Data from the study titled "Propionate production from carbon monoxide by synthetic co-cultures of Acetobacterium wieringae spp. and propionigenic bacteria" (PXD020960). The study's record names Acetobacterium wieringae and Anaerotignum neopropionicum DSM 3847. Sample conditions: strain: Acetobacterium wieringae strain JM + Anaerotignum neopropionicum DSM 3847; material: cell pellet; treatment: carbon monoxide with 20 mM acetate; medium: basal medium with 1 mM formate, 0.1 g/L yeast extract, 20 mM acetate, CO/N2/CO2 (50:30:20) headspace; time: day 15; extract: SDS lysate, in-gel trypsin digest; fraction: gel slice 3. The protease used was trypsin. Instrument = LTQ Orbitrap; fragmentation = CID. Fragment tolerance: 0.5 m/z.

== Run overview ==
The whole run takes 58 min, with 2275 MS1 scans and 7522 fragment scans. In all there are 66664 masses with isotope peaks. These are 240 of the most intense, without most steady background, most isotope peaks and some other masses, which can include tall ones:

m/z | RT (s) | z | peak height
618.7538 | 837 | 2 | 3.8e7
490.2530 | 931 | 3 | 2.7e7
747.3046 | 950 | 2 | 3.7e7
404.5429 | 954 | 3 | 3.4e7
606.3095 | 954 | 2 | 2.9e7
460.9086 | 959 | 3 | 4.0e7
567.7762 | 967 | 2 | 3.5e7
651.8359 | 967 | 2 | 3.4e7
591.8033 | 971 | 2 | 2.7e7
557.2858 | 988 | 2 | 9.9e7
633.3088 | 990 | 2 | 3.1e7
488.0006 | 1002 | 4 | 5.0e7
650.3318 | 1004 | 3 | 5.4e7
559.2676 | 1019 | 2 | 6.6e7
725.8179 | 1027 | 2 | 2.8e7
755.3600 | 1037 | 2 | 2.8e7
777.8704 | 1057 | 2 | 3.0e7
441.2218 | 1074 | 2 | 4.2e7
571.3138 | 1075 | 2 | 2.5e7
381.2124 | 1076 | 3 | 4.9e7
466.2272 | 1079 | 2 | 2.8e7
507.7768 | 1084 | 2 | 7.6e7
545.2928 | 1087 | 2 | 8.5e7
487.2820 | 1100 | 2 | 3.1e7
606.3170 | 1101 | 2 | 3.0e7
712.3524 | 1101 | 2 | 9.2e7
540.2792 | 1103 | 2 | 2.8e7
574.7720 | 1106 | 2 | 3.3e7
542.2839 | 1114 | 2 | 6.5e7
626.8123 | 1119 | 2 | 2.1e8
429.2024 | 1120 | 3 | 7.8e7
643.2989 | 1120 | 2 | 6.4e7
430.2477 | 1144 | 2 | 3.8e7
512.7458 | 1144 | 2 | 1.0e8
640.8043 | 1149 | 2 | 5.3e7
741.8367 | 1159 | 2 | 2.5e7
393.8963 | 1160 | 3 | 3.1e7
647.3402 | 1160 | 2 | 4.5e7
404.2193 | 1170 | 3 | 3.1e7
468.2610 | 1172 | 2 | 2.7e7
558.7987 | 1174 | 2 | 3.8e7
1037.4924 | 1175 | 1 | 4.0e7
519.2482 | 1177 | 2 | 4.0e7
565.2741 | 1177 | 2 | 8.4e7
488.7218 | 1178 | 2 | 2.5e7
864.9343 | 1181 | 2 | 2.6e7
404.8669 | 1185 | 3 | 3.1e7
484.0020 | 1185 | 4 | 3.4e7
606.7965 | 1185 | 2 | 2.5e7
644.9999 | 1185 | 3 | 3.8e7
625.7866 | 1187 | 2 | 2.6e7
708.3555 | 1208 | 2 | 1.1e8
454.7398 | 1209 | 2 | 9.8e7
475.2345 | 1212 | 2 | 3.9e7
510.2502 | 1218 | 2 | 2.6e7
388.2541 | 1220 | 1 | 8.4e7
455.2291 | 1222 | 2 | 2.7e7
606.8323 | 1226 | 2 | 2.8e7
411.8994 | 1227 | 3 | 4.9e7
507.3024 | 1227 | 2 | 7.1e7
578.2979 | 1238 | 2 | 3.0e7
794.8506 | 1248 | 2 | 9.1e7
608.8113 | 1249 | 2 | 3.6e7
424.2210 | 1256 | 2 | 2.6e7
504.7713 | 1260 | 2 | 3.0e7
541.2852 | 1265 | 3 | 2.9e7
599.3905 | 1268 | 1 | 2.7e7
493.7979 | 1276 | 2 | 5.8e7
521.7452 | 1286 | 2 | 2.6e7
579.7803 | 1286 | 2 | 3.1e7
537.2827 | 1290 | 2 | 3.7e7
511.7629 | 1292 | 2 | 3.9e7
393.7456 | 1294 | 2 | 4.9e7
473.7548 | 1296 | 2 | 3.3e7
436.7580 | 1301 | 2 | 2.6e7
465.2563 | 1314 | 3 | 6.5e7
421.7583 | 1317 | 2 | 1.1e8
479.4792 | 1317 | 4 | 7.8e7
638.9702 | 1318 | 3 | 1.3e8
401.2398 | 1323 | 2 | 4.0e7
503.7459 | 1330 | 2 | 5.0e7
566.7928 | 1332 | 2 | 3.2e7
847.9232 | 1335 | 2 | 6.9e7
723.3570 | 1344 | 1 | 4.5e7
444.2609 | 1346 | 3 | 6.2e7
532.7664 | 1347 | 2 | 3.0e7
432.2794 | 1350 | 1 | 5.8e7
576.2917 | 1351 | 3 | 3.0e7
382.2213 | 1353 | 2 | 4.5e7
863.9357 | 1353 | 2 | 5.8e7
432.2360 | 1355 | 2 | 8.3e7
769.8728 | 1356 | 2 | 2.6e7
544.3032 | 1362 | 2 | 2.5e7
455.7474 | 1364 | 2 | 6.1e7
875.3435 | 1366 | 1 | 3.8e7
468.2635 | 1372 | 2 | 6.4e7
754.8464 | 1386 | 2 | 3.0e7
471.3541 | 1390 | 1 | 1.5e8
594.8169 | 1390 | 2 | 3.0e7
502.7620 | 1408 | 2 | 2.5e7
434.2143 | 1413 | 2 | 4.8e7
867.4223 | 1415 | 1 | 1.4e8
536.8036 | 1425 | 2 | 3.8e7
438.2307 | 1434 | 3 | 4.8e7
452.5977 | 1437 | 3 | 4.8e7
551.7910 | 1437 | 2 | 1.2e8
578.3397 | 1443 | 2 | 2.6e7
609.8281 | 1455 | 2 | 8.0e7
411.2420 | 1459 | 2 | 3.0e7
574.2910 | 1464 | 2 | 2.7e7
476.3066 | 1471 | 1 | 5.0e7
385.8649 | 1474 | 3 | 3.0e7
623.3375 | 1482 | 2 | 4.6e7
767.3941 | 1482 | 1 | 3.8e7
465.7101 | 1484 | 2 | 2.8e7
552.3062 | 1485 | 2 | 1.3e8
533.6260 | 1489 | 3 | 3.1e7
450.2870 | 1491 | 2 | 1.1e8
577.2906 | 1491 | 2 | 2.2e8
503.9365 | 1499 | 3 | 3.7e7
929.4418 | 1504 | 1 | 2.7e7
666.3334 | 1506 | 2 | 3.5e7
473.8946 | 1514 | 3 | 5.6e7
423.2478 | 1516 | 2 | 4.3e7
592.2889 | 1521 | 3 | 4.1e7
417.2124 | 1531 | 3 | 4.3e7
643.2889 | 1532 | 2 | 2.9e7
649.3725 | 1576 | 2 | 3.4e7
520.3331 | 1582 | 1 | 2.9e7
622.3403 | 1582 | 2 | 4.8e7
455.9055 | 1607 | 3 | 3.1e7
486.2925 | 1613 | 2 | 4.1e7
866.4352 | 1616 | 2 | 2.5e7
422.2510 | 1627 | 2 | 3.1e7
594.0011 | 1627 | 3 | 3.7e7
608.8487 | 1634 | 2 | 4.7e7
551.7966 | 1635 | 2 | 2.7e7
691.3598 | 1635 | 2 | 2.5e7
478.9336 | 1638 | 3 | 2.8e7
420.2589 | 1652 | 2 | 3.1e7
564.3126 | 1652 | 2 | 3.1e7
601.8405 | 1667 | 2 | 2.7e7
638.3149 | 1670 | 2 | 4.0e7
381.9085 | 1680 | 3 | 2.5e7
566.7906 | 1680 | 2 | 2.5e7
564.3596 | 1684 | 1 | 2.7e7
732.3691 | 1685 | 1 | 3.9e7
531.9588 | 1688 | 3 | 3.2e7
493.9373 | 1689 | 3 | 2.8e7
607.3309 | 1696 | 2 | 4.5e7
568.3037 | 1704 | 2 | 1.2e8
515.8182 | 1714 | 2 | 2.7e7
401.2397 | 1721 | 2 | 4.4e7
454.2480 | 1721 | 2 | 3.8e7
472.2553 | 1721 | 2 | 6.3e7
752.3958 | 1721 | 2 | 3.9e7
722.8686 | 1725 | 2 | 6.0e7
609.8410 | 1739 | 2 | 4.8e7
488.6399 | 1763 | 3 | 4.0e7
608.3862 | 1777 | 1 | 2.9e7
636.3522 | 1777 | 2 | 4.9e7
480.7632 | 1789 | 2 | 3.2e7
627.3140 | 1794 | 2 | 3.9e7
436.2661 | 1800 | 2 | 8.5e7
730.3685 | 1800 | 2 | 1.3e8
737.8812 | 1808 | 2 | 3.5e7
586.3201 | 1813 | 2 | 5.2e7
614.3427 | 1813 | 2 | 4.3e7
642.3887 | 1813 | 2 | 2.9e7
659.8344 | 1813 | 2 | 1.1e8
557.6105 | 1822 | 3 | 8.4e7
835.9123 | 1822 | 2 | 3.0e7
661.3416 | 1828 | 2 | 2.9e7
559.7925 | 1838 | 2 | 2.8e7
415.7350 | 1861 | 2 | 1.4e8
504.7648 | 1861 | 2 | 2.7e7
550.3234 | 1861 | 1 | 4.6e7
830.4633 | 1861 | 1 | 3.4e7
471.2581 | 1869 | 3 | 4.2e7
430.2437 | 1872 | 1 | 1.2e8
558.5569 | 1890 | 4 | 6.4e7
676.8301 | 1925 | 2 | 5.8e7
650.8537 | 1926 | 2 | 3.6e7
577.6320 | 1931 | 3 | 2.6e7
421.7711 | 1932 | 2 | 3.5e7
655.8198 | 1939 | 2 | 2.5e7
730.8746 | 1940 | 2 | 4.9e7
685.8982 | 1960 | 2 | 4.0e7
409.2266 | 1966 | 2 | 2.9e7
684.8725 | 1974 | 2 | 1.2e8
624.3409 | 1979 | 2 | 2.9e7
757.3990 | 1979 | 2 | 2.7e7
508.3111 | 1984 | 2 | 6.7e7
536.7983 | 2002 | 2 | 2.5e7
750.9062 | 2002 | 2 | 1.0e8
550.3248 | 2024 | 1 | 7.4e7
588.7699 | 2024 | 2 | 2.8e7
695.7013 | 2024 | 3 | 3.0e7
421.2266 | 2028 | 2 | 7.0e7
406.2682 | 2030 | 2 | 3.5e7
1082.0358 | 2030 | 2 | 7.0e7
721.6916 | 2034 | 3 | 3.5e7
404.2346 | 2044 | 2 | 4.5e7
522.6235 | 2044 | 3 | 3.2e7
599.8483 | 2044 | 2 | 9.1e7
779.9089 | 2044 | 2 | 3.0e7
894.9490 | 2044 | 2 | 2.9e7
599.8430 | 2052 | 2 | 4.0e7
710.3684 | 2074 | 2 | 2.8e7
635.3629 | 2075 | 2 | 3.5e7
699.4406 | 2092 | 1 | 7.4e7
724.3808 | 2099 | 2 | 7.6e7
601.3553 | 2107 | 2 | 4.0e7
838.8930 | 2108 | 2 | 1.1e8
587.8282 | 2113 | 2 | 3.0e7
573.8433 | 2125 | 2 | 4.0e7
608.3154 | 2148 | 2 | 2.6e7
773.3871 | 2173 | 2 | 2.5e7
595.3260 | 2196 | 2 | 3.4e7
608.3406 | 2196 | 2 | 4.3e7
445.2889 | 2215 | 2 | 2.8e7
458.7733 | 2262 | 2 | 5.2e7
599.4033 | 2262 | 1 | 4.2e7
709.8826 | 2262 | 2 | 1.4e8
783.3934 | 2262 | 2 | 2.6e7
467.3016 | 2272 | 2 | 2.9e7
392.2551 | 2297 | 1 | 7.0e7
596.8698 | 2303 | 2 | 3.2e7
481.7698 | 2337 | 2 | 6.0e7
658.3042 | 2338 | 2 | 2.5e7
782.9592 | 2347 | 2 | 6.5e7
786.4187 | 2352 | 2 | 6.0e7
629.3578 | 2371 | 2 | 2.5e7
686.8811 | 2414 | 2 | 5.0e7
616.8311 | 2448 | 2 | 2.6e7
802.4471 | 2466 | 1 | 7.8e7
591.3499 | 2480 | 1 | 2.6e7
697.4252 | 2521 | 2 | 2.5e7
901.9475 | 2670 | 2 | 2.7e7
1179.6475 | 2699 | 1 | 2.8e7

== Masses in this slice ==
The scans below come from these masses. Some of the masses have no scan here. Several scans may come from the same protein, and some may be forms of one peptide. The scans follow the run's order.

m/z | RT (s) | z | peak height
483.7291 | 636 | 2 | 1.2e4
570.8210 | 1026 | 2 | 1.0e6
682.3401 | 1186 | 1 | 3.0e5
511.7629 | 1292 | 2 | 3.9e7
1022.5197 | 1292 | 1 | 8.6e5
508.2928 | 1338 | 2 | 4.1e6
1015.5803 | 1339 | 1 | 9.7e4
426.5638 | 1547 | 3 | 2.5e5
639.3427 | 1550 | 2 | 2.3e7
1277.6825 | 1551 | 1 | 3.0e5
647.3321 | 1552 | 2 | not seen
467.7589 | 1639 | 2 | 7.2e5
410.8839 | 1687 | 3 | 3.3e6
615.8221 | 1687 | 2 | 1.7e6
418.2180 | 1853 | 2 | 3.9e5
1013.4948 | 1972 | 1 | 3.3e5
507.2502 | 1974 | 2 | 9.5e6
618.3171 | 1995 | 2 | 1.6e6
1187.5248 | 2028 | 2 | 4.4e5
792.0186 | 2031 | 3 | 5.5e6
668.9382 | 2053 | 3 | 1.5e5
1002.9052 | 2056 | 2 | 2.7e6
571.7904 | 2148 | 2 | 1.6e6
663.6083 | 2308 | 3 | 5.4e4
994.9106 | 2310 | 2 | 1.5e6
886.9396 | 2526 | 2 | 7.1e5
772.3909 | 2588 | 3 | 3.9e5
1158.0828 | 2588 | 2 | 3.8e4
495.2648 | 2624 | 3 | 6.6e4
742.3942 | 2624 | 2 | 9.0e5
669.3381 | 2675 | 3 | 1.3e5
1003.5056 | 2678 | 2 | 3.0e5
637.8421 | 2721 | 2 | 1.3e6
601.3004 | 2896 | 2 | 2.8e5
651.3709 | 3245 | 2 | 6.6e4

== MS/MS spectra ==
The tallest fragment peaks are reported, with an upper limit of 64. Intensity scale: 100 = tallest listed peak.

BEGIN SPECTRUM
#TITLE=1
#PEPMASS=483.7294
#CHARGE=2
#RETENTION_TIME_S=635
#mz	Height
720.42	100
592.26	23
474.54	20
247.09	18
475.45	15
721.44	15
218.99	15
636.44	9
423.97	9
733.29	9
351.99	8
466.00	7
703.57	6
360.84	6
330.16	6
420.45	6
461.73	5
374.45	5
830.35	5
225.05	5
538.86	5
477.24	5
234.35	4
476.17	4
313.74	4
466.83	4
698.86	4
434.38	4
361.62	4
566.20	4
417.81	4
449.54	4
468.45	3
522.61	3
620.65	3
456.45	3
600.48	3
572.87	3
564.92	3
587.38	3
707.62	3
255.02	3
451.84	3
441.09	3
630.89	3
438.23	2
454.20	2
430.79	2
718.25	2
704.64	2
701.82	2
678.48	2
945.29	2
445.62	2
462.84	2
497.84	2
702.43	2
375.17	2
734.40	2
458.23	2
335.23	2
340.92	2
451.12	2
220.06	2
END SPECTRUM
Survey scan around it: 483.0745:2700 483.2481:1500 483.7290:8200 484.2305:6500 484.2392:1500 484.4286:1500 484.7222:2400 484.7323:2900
Best hit: FVQDNESK (60%)
From: dTDP-4-dehydrorhamnose 3,5-epimerase (rmlC, A0A1F2PFJ5, Acetobacterium wieringae), if the peptide is right
Peak annotations:
477.24	y_4
592.26	y_5
720.42	y_6
247.09	b_2
375.17	b_3
733.29	b_6
474.54	precursor-18^2
721.44	y_6+i
734.40	b_6+i

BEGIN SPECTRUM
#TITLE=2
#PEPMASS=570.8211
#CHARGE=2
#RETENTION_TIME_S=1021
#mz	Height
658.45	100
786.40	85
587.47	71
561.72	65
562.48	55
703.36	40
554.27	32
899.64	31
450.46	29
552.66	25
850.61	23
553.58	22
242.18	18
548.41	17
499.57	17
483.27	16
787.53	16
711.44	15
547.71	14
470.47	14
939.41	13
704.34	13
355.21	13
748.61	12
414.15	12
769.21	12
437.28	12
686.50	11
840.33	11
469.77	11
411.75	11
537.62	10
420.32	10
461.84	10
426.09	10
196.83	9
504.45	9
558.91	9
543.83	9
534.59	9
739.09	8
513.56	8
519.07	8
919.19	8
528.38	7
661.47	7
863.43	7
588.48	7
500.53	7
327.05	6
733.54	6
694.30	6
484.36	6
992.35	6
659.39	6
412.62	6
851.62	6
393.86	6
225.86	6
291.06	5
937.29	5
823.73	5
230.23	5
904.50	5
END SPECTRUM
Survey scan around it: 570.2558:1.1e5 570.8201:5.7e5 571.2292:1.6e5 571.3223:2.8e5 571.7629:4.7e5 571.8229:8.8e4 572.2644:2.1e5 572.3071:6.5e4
Best hit: AAVIQAPQASGK (99%)
From: Protein-glutamine gamma-glutamyltransferase (tgpA, A0A136WFL7, Anaerotignum neopropionicum)
Peak annotations:
291.06	y_3
587.47	y_6
658.45	y_7
786.40	y_8
393.86	y_8^2
899.64	y_9
450.46	y_9^2
242.18	b_3
355.21	b_4
483.27	b_5
554.27	b_6
850.61	b_9
561.72	precursor-18^2
484.36	b_5+i
588.48	y_6+i
659.39	y_7+i
787.53	y_8+i
851.62	b_9+i

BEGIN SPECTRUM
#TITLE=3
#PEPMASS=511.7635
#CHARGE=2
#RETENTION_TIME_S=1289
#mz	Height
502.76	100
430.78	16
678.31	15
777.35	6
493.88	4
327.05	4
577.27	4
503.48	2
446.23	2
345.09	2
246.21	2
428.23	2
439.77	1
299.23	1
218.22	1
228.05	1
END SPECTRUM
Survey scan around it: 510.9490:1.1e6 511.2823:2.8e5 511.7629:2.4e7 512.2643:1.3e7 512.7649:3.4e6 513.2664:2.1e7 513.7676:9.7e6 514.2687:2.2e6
Best hit: SGTVTMDIAK (99%)
From: Large ribosomal subunit protein uL1 (rplA, A0A1F2PE92, Acetobacterium wieringae)
Peak annotations:
678.31	y_6
345.09	b_4
430.78	y_8-18^2
228.05	b_3-18
327.05	b_4-18
502.76	precursor-18^2

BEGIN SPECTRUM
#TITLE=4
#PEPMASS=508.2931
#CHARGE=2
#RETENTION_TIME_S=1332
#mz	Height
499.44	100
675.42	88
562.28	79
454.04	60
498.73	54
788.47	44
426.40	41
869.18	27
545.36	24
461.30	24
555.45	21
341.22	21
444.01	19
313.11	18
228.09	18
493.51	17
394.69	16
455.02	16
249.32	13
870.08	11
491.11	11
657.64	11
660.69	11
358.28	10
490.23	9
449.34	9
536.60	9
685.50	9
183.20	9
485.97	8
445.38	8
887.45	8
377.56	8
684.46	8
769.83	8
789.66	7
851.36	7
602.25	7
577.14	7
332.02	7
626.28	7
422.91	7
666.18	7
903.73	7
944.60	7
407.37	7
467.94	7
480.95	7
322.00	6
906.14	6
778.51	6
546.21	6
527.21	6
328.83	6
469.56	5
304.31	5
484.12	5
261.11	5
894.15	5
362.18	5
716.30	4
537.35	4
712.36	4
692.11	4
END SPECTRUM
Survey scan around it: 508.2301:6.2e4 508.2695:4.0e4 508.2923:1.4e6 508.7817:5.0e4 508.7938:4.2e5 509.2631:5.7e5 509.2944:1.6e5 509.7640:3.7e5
Best hit: AGVLLTEANK (99%)
From: dTDP-4-dehydrorhamnose 3,5-epimerase (rmlC, A0A1F2PFJ5, Acetobacterium wieringae)
Peak annotations:
261.11	y_2
461.30	y_4
562.28	y_5
675.42	y_6
788.47	y_7
394.69	y_7^2
887.45	y_8
944.60	y_9
228.09	b_3
341.22	b_4
555.45	b_6
684.46	b_7
499.44	precursor-18^2
789.66	y_7+i

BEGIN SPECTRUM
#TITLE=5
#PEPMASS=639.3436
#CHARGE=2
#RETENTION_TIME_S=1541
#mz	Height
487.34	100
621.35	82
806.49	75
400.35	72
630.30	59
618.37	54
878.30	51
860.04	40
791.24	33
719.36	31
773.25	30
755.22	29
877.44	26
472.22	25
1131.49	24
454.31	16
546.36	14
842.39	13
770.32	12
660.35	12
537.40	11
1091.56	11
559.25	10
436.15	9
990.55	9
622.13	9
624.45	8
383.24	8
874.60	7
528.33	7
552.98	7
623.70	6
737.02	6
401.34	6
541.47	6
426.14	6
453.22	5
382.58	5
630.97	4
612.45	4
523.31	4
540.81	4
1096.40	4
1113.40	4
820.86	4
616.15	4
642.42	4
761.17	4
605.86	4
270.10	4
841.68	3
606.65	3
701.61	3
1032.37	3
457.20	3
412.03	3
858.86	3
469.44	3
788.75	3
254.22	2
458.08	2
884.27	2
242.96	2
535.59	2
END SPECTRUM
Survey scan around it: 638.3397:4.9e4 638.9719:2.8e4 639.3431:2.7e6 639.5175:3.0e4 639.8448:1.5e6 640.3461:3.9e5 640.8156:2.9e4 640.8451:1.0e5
Best hit: SVTLASTMSPGVK (99%)
From: Large ribosomal subunit protein uL1 (rplA, A0A1F2PE92, Acetobacterium wieringae)
Peak annotations:
400.35	y_4
487.34	y_5
618.37	y_6
719.36	y_7
806.49	y_8
877.44	y_9
990.55	y_10
1091.56	y_11
546.36	y_11^2
472.22	b_5
559.25	b_6
660.35	b_7
791.24	b_8
878.30	b_9
1032.37	b_11
1131.49	b_12
537.40	y_11-18^2
270.10	b_3-18
454.31	b_5-18
642.42	b_7-18
383.24	b_4-18 or y_4-17
630.30	precursor-18^2

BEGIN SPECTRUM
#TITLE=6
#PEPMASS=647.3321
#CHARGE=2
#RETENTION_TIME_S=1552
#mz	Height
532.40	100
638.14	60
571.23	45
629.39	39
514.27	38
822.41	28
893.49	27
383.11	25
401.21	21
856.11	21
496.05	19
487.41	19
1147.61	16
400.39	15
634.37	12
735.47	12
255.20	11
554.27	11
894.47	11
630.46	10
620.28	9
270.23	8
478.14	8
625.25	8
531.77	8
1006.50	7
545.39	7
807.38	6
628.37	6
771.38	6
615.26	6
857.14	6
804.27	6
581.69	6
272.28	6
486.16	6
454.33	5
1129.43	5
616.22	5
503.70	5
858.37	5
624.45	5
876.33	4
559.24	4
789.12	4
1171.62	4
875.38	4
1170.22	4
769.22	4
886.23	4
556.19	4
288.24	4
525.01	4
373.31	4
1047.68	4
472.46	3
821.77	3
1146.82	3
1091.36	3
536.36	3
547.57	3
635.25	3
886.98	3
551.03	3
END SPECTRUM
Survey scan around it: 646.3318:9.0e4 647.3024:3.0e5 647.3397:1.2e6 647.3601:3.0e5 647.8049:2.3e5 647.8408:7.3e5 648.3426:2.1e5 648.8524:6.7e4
Against scan 5, this peptide measures about 15.98 Da heavier. Recurring here: that scan's b_5, b_6, y_4 and y_5. Moved by the same mass: that scan's b_8 to 807.38, b_9 to 894.47, b_12 to 1147.61, y_6 to 634.37, y_7 to 735.47.
Best hit: SVTLASTM[Oxidation]SPGVK (90%)
From: Large ribosomal subunit protein uL1 (rplA, A0A1F2PE92, Acetobacterium wieringae)
Peak annotations:
400.39	y_4
487.41	y_5
634.37	y_6
735.47	y_7
822.41	y_8
893.49	y_9
1006.50	y_10
554.27	y_11^2
288.24	b_3
401.21	b_4
472.46	b_5
559.24	b_6
807.38	b_8
894.47	b_9
1147.61	b_12
875.38	y_9-18
270.23	b_3-18
454.33	b_5-18
373.31	a_4
638.14	precursor-18^2
635.25	y_6+i

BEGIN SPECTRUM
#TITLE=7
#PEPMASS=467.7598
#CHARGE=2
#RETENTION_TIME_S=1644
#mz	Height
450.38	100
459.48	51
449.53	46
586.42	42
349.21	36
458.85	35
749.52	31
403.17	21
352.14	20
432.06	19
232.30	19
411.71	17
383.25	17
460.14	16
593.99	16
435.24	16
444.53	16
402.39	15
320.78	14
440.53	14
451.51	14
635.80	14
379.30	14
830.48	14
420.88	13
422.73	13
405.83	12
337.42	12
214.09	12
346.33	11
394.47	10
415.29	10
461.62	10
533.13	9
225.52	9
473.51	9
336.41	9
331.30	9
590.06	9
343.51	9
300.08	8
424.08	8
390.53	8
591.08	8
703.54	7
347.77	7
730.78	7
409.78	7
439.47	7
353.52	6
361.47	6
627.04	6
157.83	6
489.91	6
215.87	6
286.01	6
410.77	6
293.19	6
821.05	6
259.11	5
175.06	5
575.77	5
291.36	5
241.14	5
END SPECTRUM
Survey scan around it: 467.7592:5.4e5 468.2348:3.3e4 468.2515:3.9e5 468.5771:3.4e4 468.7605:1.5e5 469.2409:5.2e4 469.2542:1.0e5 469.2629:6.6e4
Best hit: NAYLAGLGR (95%)
From: Thiazole synthase (thiG, A0A1F2PKF5, Acetobacterium wieringae)
Peak annotations:
175.06	y_1
232.30	y_2
402.39	y_4
586.42	y_6
749.52	y_7
349.21	b_3
703.54	b_7
331.30	b_3-18
458.85	precursor-18^2

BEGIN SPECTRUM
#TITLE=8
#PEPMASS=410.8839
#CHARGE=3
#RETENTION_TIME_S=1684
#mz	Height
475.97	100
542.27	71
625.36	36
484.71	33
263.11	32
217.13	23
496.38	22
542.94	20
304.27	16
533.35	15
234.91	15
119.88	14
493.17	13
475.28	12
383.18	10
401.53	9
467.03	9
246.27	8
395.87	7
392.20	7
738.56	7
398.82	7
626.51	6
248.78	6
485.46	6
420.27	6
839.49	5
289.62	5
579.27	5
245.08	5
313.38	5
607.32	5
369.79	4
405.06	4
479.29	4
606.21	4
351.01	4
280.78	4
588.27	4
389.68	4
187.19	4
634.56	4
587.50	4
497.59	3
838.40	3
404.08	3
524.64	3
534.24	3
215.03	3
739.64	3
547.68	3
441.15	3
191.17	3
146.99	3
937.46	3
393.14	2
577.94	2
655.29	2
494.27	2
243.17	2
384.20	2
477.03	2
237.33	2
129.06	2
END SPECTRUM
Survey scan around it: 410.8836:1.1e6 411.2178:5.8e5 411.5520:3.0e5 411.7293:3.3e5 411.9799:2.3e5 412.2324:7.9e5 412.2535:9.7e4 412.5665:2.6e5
Best hit: FDETIELHVK (99%)
From: Large ribosomal subunit protein uL1 (rplA, A0A1F2PE92, Acetobacterium wieringae)
Peak annotations:
246.27	y_2
383.18	y_3
496.38	y_4
625.36	y_5
313.38	y_5^2
738.56	y_6
369.79	y_6^2
839.49	y_7
420.27	y_7^2
484.71	y_8^2
542.27	y_9^2
263.11	b_2
392.20	b_3
606.21	b_5
542.94	b_9^2
129.06	y_1-18
479.29	y_4-17
475.97	y_8-18^2
533.35	y_9-18^2
245.08	b_2-18
475.28	b_4-18
588.27	b_5-18
493.17	b_4 or b_8^2
384.20	y_3+i
393.14	b_3+i
626.51	y_5+i
739.64	y_6+i

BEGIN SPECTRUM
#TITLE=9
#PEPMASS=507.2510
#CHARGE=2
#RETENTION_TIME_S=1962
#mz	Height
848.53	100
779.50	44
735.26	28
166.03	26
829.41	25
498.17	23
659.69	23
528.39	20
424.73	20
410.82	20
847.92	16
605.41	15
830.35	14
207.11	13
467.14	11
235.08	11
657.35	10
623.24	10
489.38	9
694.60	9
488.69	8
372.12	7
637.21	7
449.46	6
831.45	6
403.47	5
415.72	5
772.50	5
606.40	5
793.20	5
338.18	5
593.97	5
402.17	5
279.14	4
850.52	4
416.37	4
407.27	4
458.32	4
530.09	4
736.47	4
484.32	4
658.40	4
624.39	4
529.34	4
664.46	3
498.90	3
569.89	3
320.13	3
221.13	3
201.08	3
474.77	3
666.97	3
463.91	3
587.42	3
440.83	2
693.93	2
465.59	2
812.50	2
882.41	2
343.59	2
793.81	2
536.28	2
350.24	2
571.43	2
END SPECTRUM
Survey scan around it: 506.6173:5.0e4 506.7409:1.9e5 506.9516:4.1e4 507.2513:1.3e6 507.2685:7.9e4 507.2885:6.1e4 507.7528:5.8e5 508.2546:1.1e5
Best hit: SFDKQELF (99%)
From: Large ribosomal subunit protein uL1 (rplA, A0A1F2PE92, Acetobacterium wieringae)
Peak annotations:
166.03	y_1
279.14	y_2
536.28	y_4
664.46	y_5
779.50	y_6
235.08	b_2
350.24	b_3
735.26	b_6
848.53	b_7
424.73	b_7^2
207.11	a_2
498.17	precursor-18^2

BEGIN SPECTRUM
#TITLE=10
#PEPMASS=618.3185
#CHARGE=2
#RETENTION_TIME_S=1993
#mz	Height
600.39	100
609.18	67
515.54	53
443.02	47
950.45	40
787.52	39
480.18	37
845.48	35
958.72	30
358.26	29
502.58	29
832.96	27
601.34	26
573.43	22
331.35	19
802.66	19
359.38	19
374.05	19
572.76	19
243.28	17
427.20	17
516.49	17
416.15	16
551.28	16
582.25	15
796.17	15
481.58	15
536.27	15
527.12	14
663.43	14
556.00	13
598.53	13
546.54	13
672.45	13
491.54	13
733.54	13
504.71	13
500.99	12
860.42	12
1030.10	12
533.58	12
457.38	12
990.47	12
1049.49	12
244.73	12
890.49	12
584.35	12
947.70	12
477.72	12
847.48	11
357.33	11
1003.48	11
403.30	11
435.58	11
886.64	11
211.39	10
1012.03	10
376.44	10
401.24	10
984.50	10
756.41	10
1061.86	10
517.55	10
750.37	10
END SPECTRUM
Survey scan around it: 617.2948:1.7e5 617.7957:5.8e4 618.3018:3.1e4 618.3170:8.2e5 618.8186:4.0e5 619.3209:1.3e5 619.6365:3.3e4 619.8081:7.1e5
Best hit: GEVYDVAVDLR (99%)
From: dTDP-4-dehydrorhamnose 3,5-epimerase (rmlC, A0A1F2PFJ5, Acetobacterium wieringae)
Peak annotations:
403.30	y_3
573.43	y_5
672.45	y_6
787.52	y_7
950.45	y_8
1049.49	y_9
663.43	b_6
609.18	precursor-18^2

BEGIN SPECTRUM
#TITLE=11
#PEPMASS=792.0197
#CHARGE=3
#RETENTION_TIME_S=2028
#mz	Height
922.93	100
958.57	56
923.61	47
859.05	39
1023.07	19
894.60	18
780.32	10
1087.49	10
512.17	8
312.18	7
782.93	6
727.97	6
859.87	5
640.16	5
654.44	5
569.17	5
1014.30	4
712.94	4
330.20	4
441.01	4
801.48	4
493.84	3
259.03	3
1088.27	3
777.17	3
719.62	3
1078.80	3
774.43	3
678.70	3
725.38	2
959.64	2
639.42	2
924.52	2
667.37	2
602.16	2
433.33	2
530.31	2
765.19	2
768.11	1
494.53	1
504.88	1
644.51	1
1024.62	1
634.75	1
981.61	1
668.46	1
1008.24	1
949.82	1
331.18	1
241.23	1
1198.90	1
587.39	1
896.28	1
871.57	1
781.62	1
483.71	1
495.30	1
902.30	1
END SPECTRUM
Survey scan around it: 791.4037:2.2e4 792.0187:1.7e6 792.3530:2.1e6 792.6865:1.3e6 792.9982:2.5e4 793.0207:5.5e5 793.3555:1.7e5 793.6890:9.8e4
Best hit: EAEEAGADFFGEDDM[Oxidation]IDKIQK (99%)
From: Large ribosomal subunit protein uL1 (rplA, A0A1F2PE92, Acetobacterium wieringae)
Peak annotations:
654.44	y_11^2
727.97	y_12^2
801.48	y_13^2
859.05	y_14^2
894.60	y_15^2
922.93	y_16^2
958.57	y_17^2
1023.07	y_18^2
1087.49	y_19^2
725.38	y_19^3
330.20	b_3
312.18	b_3-18
512.17	b_5-18
569.17	b_6-18
640.16	b_7-18

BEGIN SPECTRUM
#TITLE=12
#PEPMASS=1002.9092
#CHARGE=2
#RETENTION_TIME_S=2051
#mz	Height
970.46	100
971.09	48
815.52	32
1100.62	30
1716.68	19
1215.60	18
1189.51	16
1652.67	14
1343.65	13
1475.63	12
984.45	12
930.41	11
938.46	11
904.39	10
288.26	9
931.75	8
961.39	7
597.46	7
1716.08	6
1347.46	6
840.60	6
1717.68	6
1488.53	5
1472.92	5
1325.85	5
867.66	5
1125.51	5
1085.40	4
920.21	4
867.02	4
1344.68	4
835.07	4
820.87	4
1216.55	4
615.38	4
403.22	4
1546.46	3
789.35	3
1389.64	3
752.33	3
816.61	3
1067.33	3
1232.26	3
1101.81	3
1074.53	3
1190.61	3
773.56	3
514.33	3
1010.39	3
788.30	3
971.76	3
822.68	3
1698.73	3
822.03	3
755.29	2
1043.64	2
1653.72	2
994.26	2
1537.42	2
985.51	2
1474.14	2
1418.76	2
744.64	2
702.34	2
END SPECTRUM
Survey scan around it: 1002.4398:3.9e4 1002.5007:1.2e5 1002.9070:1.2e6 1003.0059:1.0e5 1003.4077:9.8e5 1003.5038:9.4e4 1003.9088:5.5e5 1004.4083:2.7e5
Best hit: EAEEAGADFFGEDDM[Oxidation]IDK (90%)
From: Large ribosomal subunit protein uL1 (rplA, A0A1F2PE92, Acetobacterium wieringae)
Peak annotations:
752.33	y_6
938.46	y_8
1085.40	y_9
1347.46	y_11
1418.76	y_12
1475.63	y_13
1215.60	y_10-17
755.29	b_8-18
1216.55	y_10-17+i

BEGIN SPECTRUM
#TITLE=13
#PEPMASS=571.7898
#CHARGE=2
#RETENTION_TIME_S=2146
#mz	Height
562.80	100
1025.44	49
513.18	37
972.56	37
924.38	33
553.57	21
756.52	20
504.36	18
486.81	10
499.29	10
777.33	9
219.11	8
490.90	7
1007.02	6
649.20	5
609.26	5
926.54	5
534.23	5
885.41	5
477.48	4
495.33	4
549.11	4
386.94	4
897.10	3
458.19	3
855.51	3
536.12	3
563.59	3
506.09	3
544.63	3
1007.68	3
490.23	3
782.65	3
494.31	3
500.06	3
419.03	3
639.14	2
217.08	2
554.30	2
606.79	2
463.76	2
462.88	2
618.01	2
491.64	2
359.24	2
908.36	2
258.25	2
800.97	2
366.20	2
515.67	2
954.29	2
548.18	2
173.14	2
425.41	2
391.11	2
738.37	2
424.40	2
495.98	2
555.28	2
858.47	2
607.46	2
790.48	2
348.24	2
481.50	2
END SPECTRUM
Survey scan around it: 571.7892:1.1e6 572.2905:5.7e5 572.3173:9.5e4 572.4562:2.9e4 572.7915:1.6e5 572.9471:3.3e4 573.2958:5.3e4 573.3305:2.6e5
Best hit: AVSEFDKFTV (99%)
From: Bacterial extracellular solute-binding protein (CLNEO_28290, A0A136WB61, Anaerotignum neopropionicum)
Peak annotations:
219.11	y_2
366.20	y_3
494.31	y_4
609.26	y_5
756.52	y_6
885.41	y_7
972.56	y_8
486.81	y_8^2
258.25	b_3
534.23	b_5
649.20	b_6
777.33	b_7
924.38	b_8
1025.44	b_9
513.18	b_9^2
738.37	y_6-18
504.36	b_9-18^2
359.24	a_4
562.80	precursor-18^2

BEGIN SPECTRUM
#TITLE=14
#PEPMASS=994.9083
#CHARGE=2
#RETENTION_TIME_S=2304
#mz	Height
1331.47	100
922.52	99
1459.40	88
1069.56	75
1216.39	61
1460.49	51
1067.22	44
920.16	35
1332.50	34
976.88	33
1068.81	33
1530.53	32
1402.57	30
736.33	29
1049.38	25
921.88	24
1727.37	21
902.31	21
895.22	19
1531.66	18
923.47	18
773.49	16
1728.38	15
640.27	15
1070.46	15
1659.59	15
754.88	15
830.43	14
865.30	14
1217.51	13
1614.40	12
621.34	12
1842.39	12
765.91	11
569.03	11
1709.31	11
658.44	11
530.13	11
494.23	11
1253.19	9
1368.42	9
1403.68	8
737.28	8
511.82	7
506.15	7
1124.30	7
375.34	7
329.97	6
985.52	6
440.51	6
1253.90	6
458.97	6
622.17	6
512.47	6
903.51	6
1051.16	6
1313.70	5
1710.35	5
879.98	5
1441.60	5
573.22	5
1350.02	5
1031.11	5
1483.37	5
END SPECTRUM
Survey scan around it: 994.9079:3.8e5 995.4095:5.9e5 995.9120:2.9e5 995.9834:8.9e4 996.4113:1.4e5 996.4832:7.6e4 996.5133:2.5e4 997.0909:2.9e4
Relative to scan 12, this peptide measures about 16.00 Da lighter. Shifted by that mass: that scan's y_6 to 736.33, y_8 to 922.52, y_9 to 1069.56, y_11 to 1331.47, y_12 to 1402.57.
Best hit: EAEEAGADFFGEDDMIDK (99%)
From: Large ribosomal subunit protein uL1 (rplA, A0A1F2PE92, Acetobacterium wieringae)
Peak annotations:
375.34	y_3
506.15	y_4
621.34	y_5
736.33	y_6
865.30	y_7
922.52	y_8
1069.56	y_9
1216.39	y_10
1331.47	y_11
1402.57	y_12
1459.40	y_13
1530.53	y_14
765.91	y_14^2
1659.59	y_15
830.43	y_15^2
895.22	y_16^2
329.97	b_3
458.97	b_4
530.13	b_5
658.44	b_7
773.49	b_8
920.16	b_9
1067.22	b_10
1124.30	b_11
1253.19	b_12
1368.42	b_13
1483.37	b_14
1614.40	b_15
1727.37	b_16
1842.39	b_17
1051.16	y_9-18
1441.60	y_13-18
569.03	b_6-18
640.27	b_7-18
902.31	b_9-18
1049.38	b_10-18
622.17	y_5+i
737.28	y_6+i
923.47	y_8+i
1070.46	y_9+i
1217.51	y_10+i
1332.50	y_11+i
1403.68	y_12+i
1460.49	y_13+i
1531.66	y_14+i
1728.38	b_16+i

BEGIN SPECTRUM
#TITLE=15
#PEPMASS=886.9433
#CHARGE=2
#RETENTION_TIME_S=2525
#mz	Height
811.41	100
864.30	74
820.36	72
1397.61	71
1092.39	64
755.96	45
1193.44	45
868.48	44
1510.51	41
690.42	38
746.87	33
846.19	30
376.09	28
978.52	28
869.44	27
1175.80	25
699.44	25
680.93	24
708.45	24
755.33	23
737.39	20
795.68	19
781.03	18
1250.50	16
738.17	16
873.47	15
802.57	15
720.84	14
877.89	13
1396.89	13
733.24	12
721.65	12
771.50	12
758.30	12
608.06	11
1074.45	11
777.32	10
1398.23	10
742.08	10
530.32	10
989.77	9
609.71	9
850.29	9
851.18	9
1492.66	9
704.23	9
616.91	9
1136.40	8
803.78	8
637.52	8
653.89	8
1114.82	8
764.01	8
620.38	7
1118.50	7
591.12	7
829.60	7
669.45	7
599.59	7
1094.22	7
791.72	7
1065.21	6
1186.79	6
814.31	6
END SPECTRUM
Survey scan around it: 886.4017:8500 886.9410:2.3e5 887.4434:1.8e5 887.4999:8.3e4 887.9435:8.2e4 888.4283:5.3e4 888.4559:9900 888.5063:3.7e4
Best hit: VLTHGEASSPLTGFLED (99%)
From: Thiazole synthase (thiG, A0A1F2PKF5, Acetobacterium wieringae)
Peak annotations:
376.09	y_3
978.52	y_9
1065.21	y_10
1136.40	y_11
781.03	y_15^2
708.45	b_7
1092.39	b_11
1193.44	b_12
1250.50	b_13
1397.61	b_14
699.44	b_14^2
1510.51	b_15
755.96	b_15^2
820.36	b_16^2
1118.50	y_11-18
777.32	b_8-18
864.30	b_9-18
1074.45	b_11-18
1492.66	b_15-18
690.42	b_7-18 or b_14-18^2
877.89	precursor-18^2

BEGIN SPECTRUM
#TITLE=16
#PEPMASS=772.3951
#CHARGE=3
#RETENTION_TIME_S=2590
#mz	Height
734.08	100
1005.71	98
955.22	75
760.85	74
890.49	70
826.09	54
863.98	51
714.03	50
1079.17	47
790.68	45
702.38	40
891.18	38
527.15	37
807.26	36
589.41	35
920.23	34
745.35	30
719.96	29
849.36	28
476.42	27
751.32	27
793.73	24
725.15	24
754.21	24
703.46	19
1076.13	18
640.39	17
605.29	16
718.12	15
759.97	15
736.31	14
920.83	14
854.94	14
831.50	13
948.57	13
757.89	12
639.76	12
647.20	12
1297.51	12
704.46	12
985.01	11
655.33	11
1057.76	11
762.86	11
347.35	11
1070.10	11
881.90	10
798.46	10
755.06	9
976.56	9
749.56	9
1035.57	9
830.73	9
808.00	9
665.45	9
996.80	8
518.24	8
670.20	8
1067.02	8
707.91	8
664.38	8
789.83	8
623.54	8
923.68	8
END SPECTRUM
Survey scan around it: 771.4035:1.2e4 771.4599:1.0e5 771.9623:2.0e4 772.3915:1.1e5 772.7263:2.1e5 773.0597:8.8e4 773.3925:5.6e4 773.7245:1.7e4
Best hit: ASFTEEALKENM[Oxidation]M[Oxidation]VLLETVK (99%)
From: Large ribosomal subunit protein uL1 (rplA, A0A1F2PE92, Acetobacterium wieringae)
Peak annotations:
347.35	y_3
476.42	y_4
589.41	y_5
702.38	y_6
948.57	y_8
605.29	y_10^2
670.20	y_11^2
734.08	y_12^2
790.68	y_13^2
826.09	y_14^2
890.49	y_15^2
955.22	y_16^2
1005.71	y_17^2
1079.17	y_18^2
719.96	y_18^3
665.45	b_6
736.31	b_7
849.36	b_8
757.89	b_13^2
807.26	b_14^2
863.98	b_15^2
920.23	b_16^2
985.01	b_17^2
1035.57	b_18^2
518.24	b_5-18
647.20	b_6-18
798.46	b_14-18^2
854.94	b_15-18^2
1076.13	b_19-18^2
703.46	y_6+i

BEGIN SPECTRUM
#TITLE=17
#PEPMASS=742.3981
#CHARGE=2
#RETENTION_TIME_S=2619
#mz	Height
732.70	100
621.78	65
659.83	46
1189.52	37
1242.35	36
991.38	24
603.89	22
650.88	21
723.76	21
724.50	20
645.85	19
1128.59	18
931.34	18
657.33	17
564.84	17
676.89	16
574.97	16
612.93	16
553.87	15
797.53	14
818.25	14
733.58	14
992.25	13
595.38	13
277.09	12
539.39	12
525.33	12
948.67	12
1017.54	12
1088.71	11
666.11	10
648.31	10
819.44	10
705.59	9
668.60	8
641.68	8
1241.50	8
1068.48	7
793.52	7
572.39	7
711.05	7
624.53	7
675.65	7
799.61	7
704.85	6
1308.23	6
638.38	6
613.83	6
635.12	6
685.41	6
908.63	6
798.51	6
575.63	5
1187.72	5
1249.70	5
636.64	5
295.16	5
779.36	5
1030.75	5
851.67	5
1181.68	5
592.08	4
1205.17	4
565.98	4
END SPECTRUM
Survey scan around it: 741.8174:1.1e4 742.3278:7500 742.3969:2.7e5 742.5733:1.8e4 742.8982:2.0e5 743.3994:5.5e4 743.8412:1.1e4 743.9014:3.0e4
Best hit: GIAPDVILTHATEF (99%)
From: Bacterial extracellular solute-binding protein (CLNEO_28290, A0A136WB61, Anaerotignum neopropionicum)
Peak annotations:
295.16	y_2
818.25	y_7
931.34	y_8
1242.35	y_11
621.78	y_11^2
657.33	y_12^2
779.36	b_8
1017.54	b_10
1189.52	b_12
595.38	b_12^2
659.83	b_13^2
277.09	y_2-18
612.93	y_11-18^2
704.85	y_13-18^2
648.31	b_7-18 or y_12-18^2
819.44	y_7+i

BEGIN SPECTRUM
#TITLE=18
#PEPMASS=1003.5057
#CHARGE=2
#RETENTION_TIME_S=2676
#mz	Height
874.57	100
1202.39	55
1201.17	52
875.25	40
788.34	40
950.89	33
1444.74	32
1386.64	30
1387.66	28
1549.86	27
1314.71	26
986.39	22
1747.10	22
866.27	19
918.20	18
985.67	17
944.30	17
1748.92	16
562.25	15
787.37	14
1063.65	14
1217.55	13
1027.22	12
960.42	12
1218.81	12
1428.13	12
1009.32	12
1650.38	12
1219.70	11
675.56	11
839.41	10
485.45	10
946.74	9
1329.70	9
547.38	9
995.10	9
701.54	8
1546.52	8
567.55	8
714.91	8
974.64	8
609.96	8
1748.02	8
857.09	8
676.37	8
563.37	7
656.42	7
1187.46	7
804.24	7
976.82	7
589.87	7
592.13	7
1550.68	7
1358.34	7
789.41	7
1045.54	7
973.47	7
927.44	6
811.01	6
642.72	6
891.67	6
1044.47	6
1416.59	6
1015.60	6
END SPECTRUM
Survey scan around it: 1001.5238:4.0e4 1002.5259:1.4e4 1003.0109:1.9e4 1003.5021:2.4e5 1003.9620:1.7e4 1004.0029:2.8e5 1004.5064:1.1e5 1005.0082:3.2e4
Compared with scan 4, this peptide measures about 990.43 Da heavier. Recurring here: scan 4's y_5, y_7 and y_9.
Best hit: NGSPTYGQWAGVLLTEANK (99%)
From: dTDP-4-dehydrorhamnose 3,5-epimerase (rmlC, A0A1F2PFJ5, Acetobacterium wieringae)
Peak annotations:
562.25	y_5
788.34	y_7
944.30	y_9
1015.60	y_10
1329.70	y_12
1386.64	y_13
1549.86	y_14
874.57	y_16^2
918.20	y_17^2
946.74	y_18^2
1444.74	b_14
927.44	y_9-17
656.42	y_12-18^2
787.37	b_8-18
973.47	b_9-18
1044.47	b_10-18
1045.54	b_10-17
592.13	a_6
1416.59	a_14
563.37	y_5+i
789.41	y_7+i
1387.66	y_13+i
1550.68	y_14+i

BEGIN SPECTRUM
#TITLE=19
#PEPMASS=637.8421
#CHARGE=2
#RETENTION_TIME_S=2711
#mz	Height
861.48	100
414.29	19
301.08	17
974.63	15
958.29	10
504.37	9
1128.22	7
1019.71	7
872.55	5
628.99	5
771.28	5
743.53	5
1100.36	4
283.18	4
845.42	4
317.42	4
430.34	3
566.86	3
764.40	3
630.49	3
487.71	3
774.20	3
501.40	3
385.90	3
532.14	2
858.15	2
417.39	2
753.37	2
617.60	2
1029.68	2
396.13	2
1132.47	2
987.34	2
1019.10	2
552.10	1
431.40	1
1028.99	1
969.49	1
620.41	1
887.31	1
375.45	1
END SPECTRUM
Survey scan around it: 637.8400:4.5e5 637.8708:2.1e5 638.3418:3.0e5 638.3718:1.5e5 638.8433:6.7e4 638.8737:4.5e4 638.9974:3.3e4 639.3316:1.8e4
Best hit: DGQLPFLSEIR (99%)
From: dTDP-4-dehydrorhamnose 3,5-epimerase (rmlC, A0A1F2PFJ5, Acetobacterium wieringae)
Peak annotations:
417.39	y_3
504.37	y_4
764.40	y_6
861.48	y_7
974.63	y_8
487.71	y_8^2
301.08	b_3
414.29	b_4
771.28	b_7
1100.36	b_10
283.18	b_3-18
743.53	a_7
628.99	precursor-18^2

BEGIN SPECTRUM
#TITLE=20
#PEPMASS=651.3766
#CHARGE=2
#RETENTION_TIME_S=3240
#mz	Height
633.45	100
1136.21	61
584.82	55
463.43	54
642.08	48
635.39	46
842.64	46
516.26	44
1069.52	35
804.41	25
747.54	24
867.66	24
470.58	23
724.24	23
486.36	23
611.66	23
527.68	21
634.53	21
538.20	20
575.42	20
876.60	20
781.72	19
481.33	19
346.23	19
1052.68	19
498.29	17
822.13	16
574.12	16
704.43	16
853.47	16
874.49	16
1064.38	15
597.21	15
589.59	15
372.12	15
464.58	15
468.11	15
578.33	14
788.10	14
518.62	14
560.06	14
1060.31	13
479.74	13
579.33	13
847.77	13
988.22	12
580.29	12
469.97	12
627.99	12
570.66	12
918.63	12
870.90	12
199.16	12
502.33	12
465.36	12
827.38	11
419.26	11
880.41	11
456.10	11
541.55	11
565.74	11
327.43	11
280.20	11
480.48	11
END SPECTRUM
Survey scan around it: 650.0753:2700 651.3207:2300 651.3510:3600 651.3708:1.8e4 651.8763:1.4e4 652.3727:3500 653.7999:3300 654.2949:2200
Best hit: IDGLVIIEPSVF (25%)
From: dTDP-4-dehydrorhamnose 3,5-epimerase (rmlC, A0A1F2PFJ5, Acetobacterium wieringae), if the peptide is right
Peak annotations:
578.33	y_5
804.41	y_7
498.29	b_5
724.24	b_7
853.47	b_8
642.08	precursor-18^2

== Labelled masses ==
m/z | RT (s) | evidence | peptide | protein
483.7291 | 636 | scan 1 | FVQDNESK (uncertain) | rmlC, if the peptide is right
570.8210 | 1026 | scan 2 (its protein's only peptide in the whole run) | AAVIQAPQASGK | tgpA (rests on one peptide)
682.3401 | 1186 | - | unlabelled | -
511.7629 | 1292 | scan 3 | SGTVTMDIAK | rplA
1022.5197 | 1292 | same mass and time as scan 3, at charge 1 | SGTVTMDIAK | rplA
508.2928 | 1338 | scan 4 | AGVLLTEANK | rmlC
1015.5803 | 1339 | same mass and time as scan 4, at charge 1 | AGVLLTEANK | rmlC
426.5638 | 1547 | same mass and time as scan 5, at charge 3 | SVTLASTMSPGVK | rplA
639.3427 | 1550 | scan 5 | SVTLASTMSPGVK | rplA
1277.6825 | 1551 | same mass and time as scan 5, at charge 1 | SVTLASTMSPGVK | rplA
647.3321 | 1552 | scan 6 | SVTLASTM[Oxidation]SPGVK | rplA
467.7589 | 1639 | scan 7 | NAYLAGLGR | thiG
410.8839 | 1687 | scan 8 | FDETIELHVK | rplA
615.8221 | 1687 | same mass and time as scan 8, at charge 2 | FDETIELHVK | rplA
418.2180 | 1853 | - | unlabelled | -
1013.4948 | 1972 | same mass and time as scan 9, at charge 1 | SFDKQELF | rplA
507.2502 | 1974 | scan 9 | SFDKQELF | rplA
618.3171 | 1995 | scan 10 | GEVYDVAVDLR | rmlC
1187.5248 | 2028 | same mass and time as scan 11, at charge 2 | EAEEAGADFFGEDDM[Oxidation]IDKIQK | rplA
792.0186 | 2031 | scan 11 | EAEEAGADFFGEDDM[Oxidation]IDKIQK | rplA
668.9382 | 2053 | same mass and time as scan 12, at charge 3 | EAEEAGADFFGEDDM[Oxidation]IDK | rplA
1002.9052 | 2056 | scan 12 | EAEEAGADFFGEDDM[Oxidation]IDK | rplA
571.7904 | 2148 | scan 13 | AVSEFDKFTV | Bacterial extracellular solute-binding protein (A0A136WB61)
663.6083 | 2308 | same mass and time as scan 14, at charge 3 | EAEEAGADFFGEDDMIDK | rplA
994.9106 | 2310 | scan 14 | EAEEAGADFFGEDDMIDK | rplA
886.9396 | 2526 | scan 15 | VLTHGEASSPLTGFLED | thiG
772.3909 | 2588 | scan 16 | ASFTEEALKENM[Oxidation]M[Oxidation]VLLETVK | rplA
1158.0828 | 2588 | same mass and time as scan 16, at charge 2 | ASFTEEALKENM[Oxidation]M[Oxidation]VLLETVK | rplA
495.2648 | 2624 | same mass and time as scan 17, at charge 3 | GIAPDVILTHATEF | Bacterial extracellular solute-binding protein (A0A136WB61)
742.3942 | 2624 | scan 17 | GIAPDVILTHATEF | Bacterial extracellular solute-binding protein (A0A136WB61)
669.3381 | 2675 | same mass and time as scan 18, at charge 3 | NGSPTYGQWAGVLLTEANK | rmlC
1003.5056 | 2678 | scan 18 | NGSPTYGQWAGVLLTEANK | rmlC
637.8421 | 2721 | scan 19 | DGQLPFLSEIR | rmlC
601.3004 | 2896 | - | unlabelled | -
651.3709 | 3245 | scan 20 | IDGLVIIEPSVF (only a guess) | rmlC, if the peptide is right

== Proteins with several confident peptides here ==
- Scans 3, 5, 6, 8, 9, 11, 12, 14 and 16: 7 peptides of Large ribosomal subunit protein uL1 (rplA, A0A1F2PE92, Acetobacterium wieringae). These scans cover residues 13-20, 37-46, 85-105, 142-151, 178-197 and 211-223 of its 229 residues.
- Scans 4, 10, 18 and 19: 4 peptides of dTDP-4-dehydrorhamnose 3,5-epimerase (rmlC, A0A1F2PFJ5, Acetobacterium wieringae). These scans cover residues 80-109 and 172-182 of its 188 residues. Scans 1 and 20 may belong here too.
- Scans 7 and 15: 2 peptides of Thiazole synthase (thiG, A0A1F2PKF5, Acetobacterium wieringae). These scans cover residues 229-254 of its 254 residues.
- Scans 13 and 17: 2 peptides of Bacterial extracellular solute-binding protein (CLNEO_28290, A0A136WB61, Anaerotignum neopropionicum). These scans cover residues 45-58 and 279-288 of its 288 residues.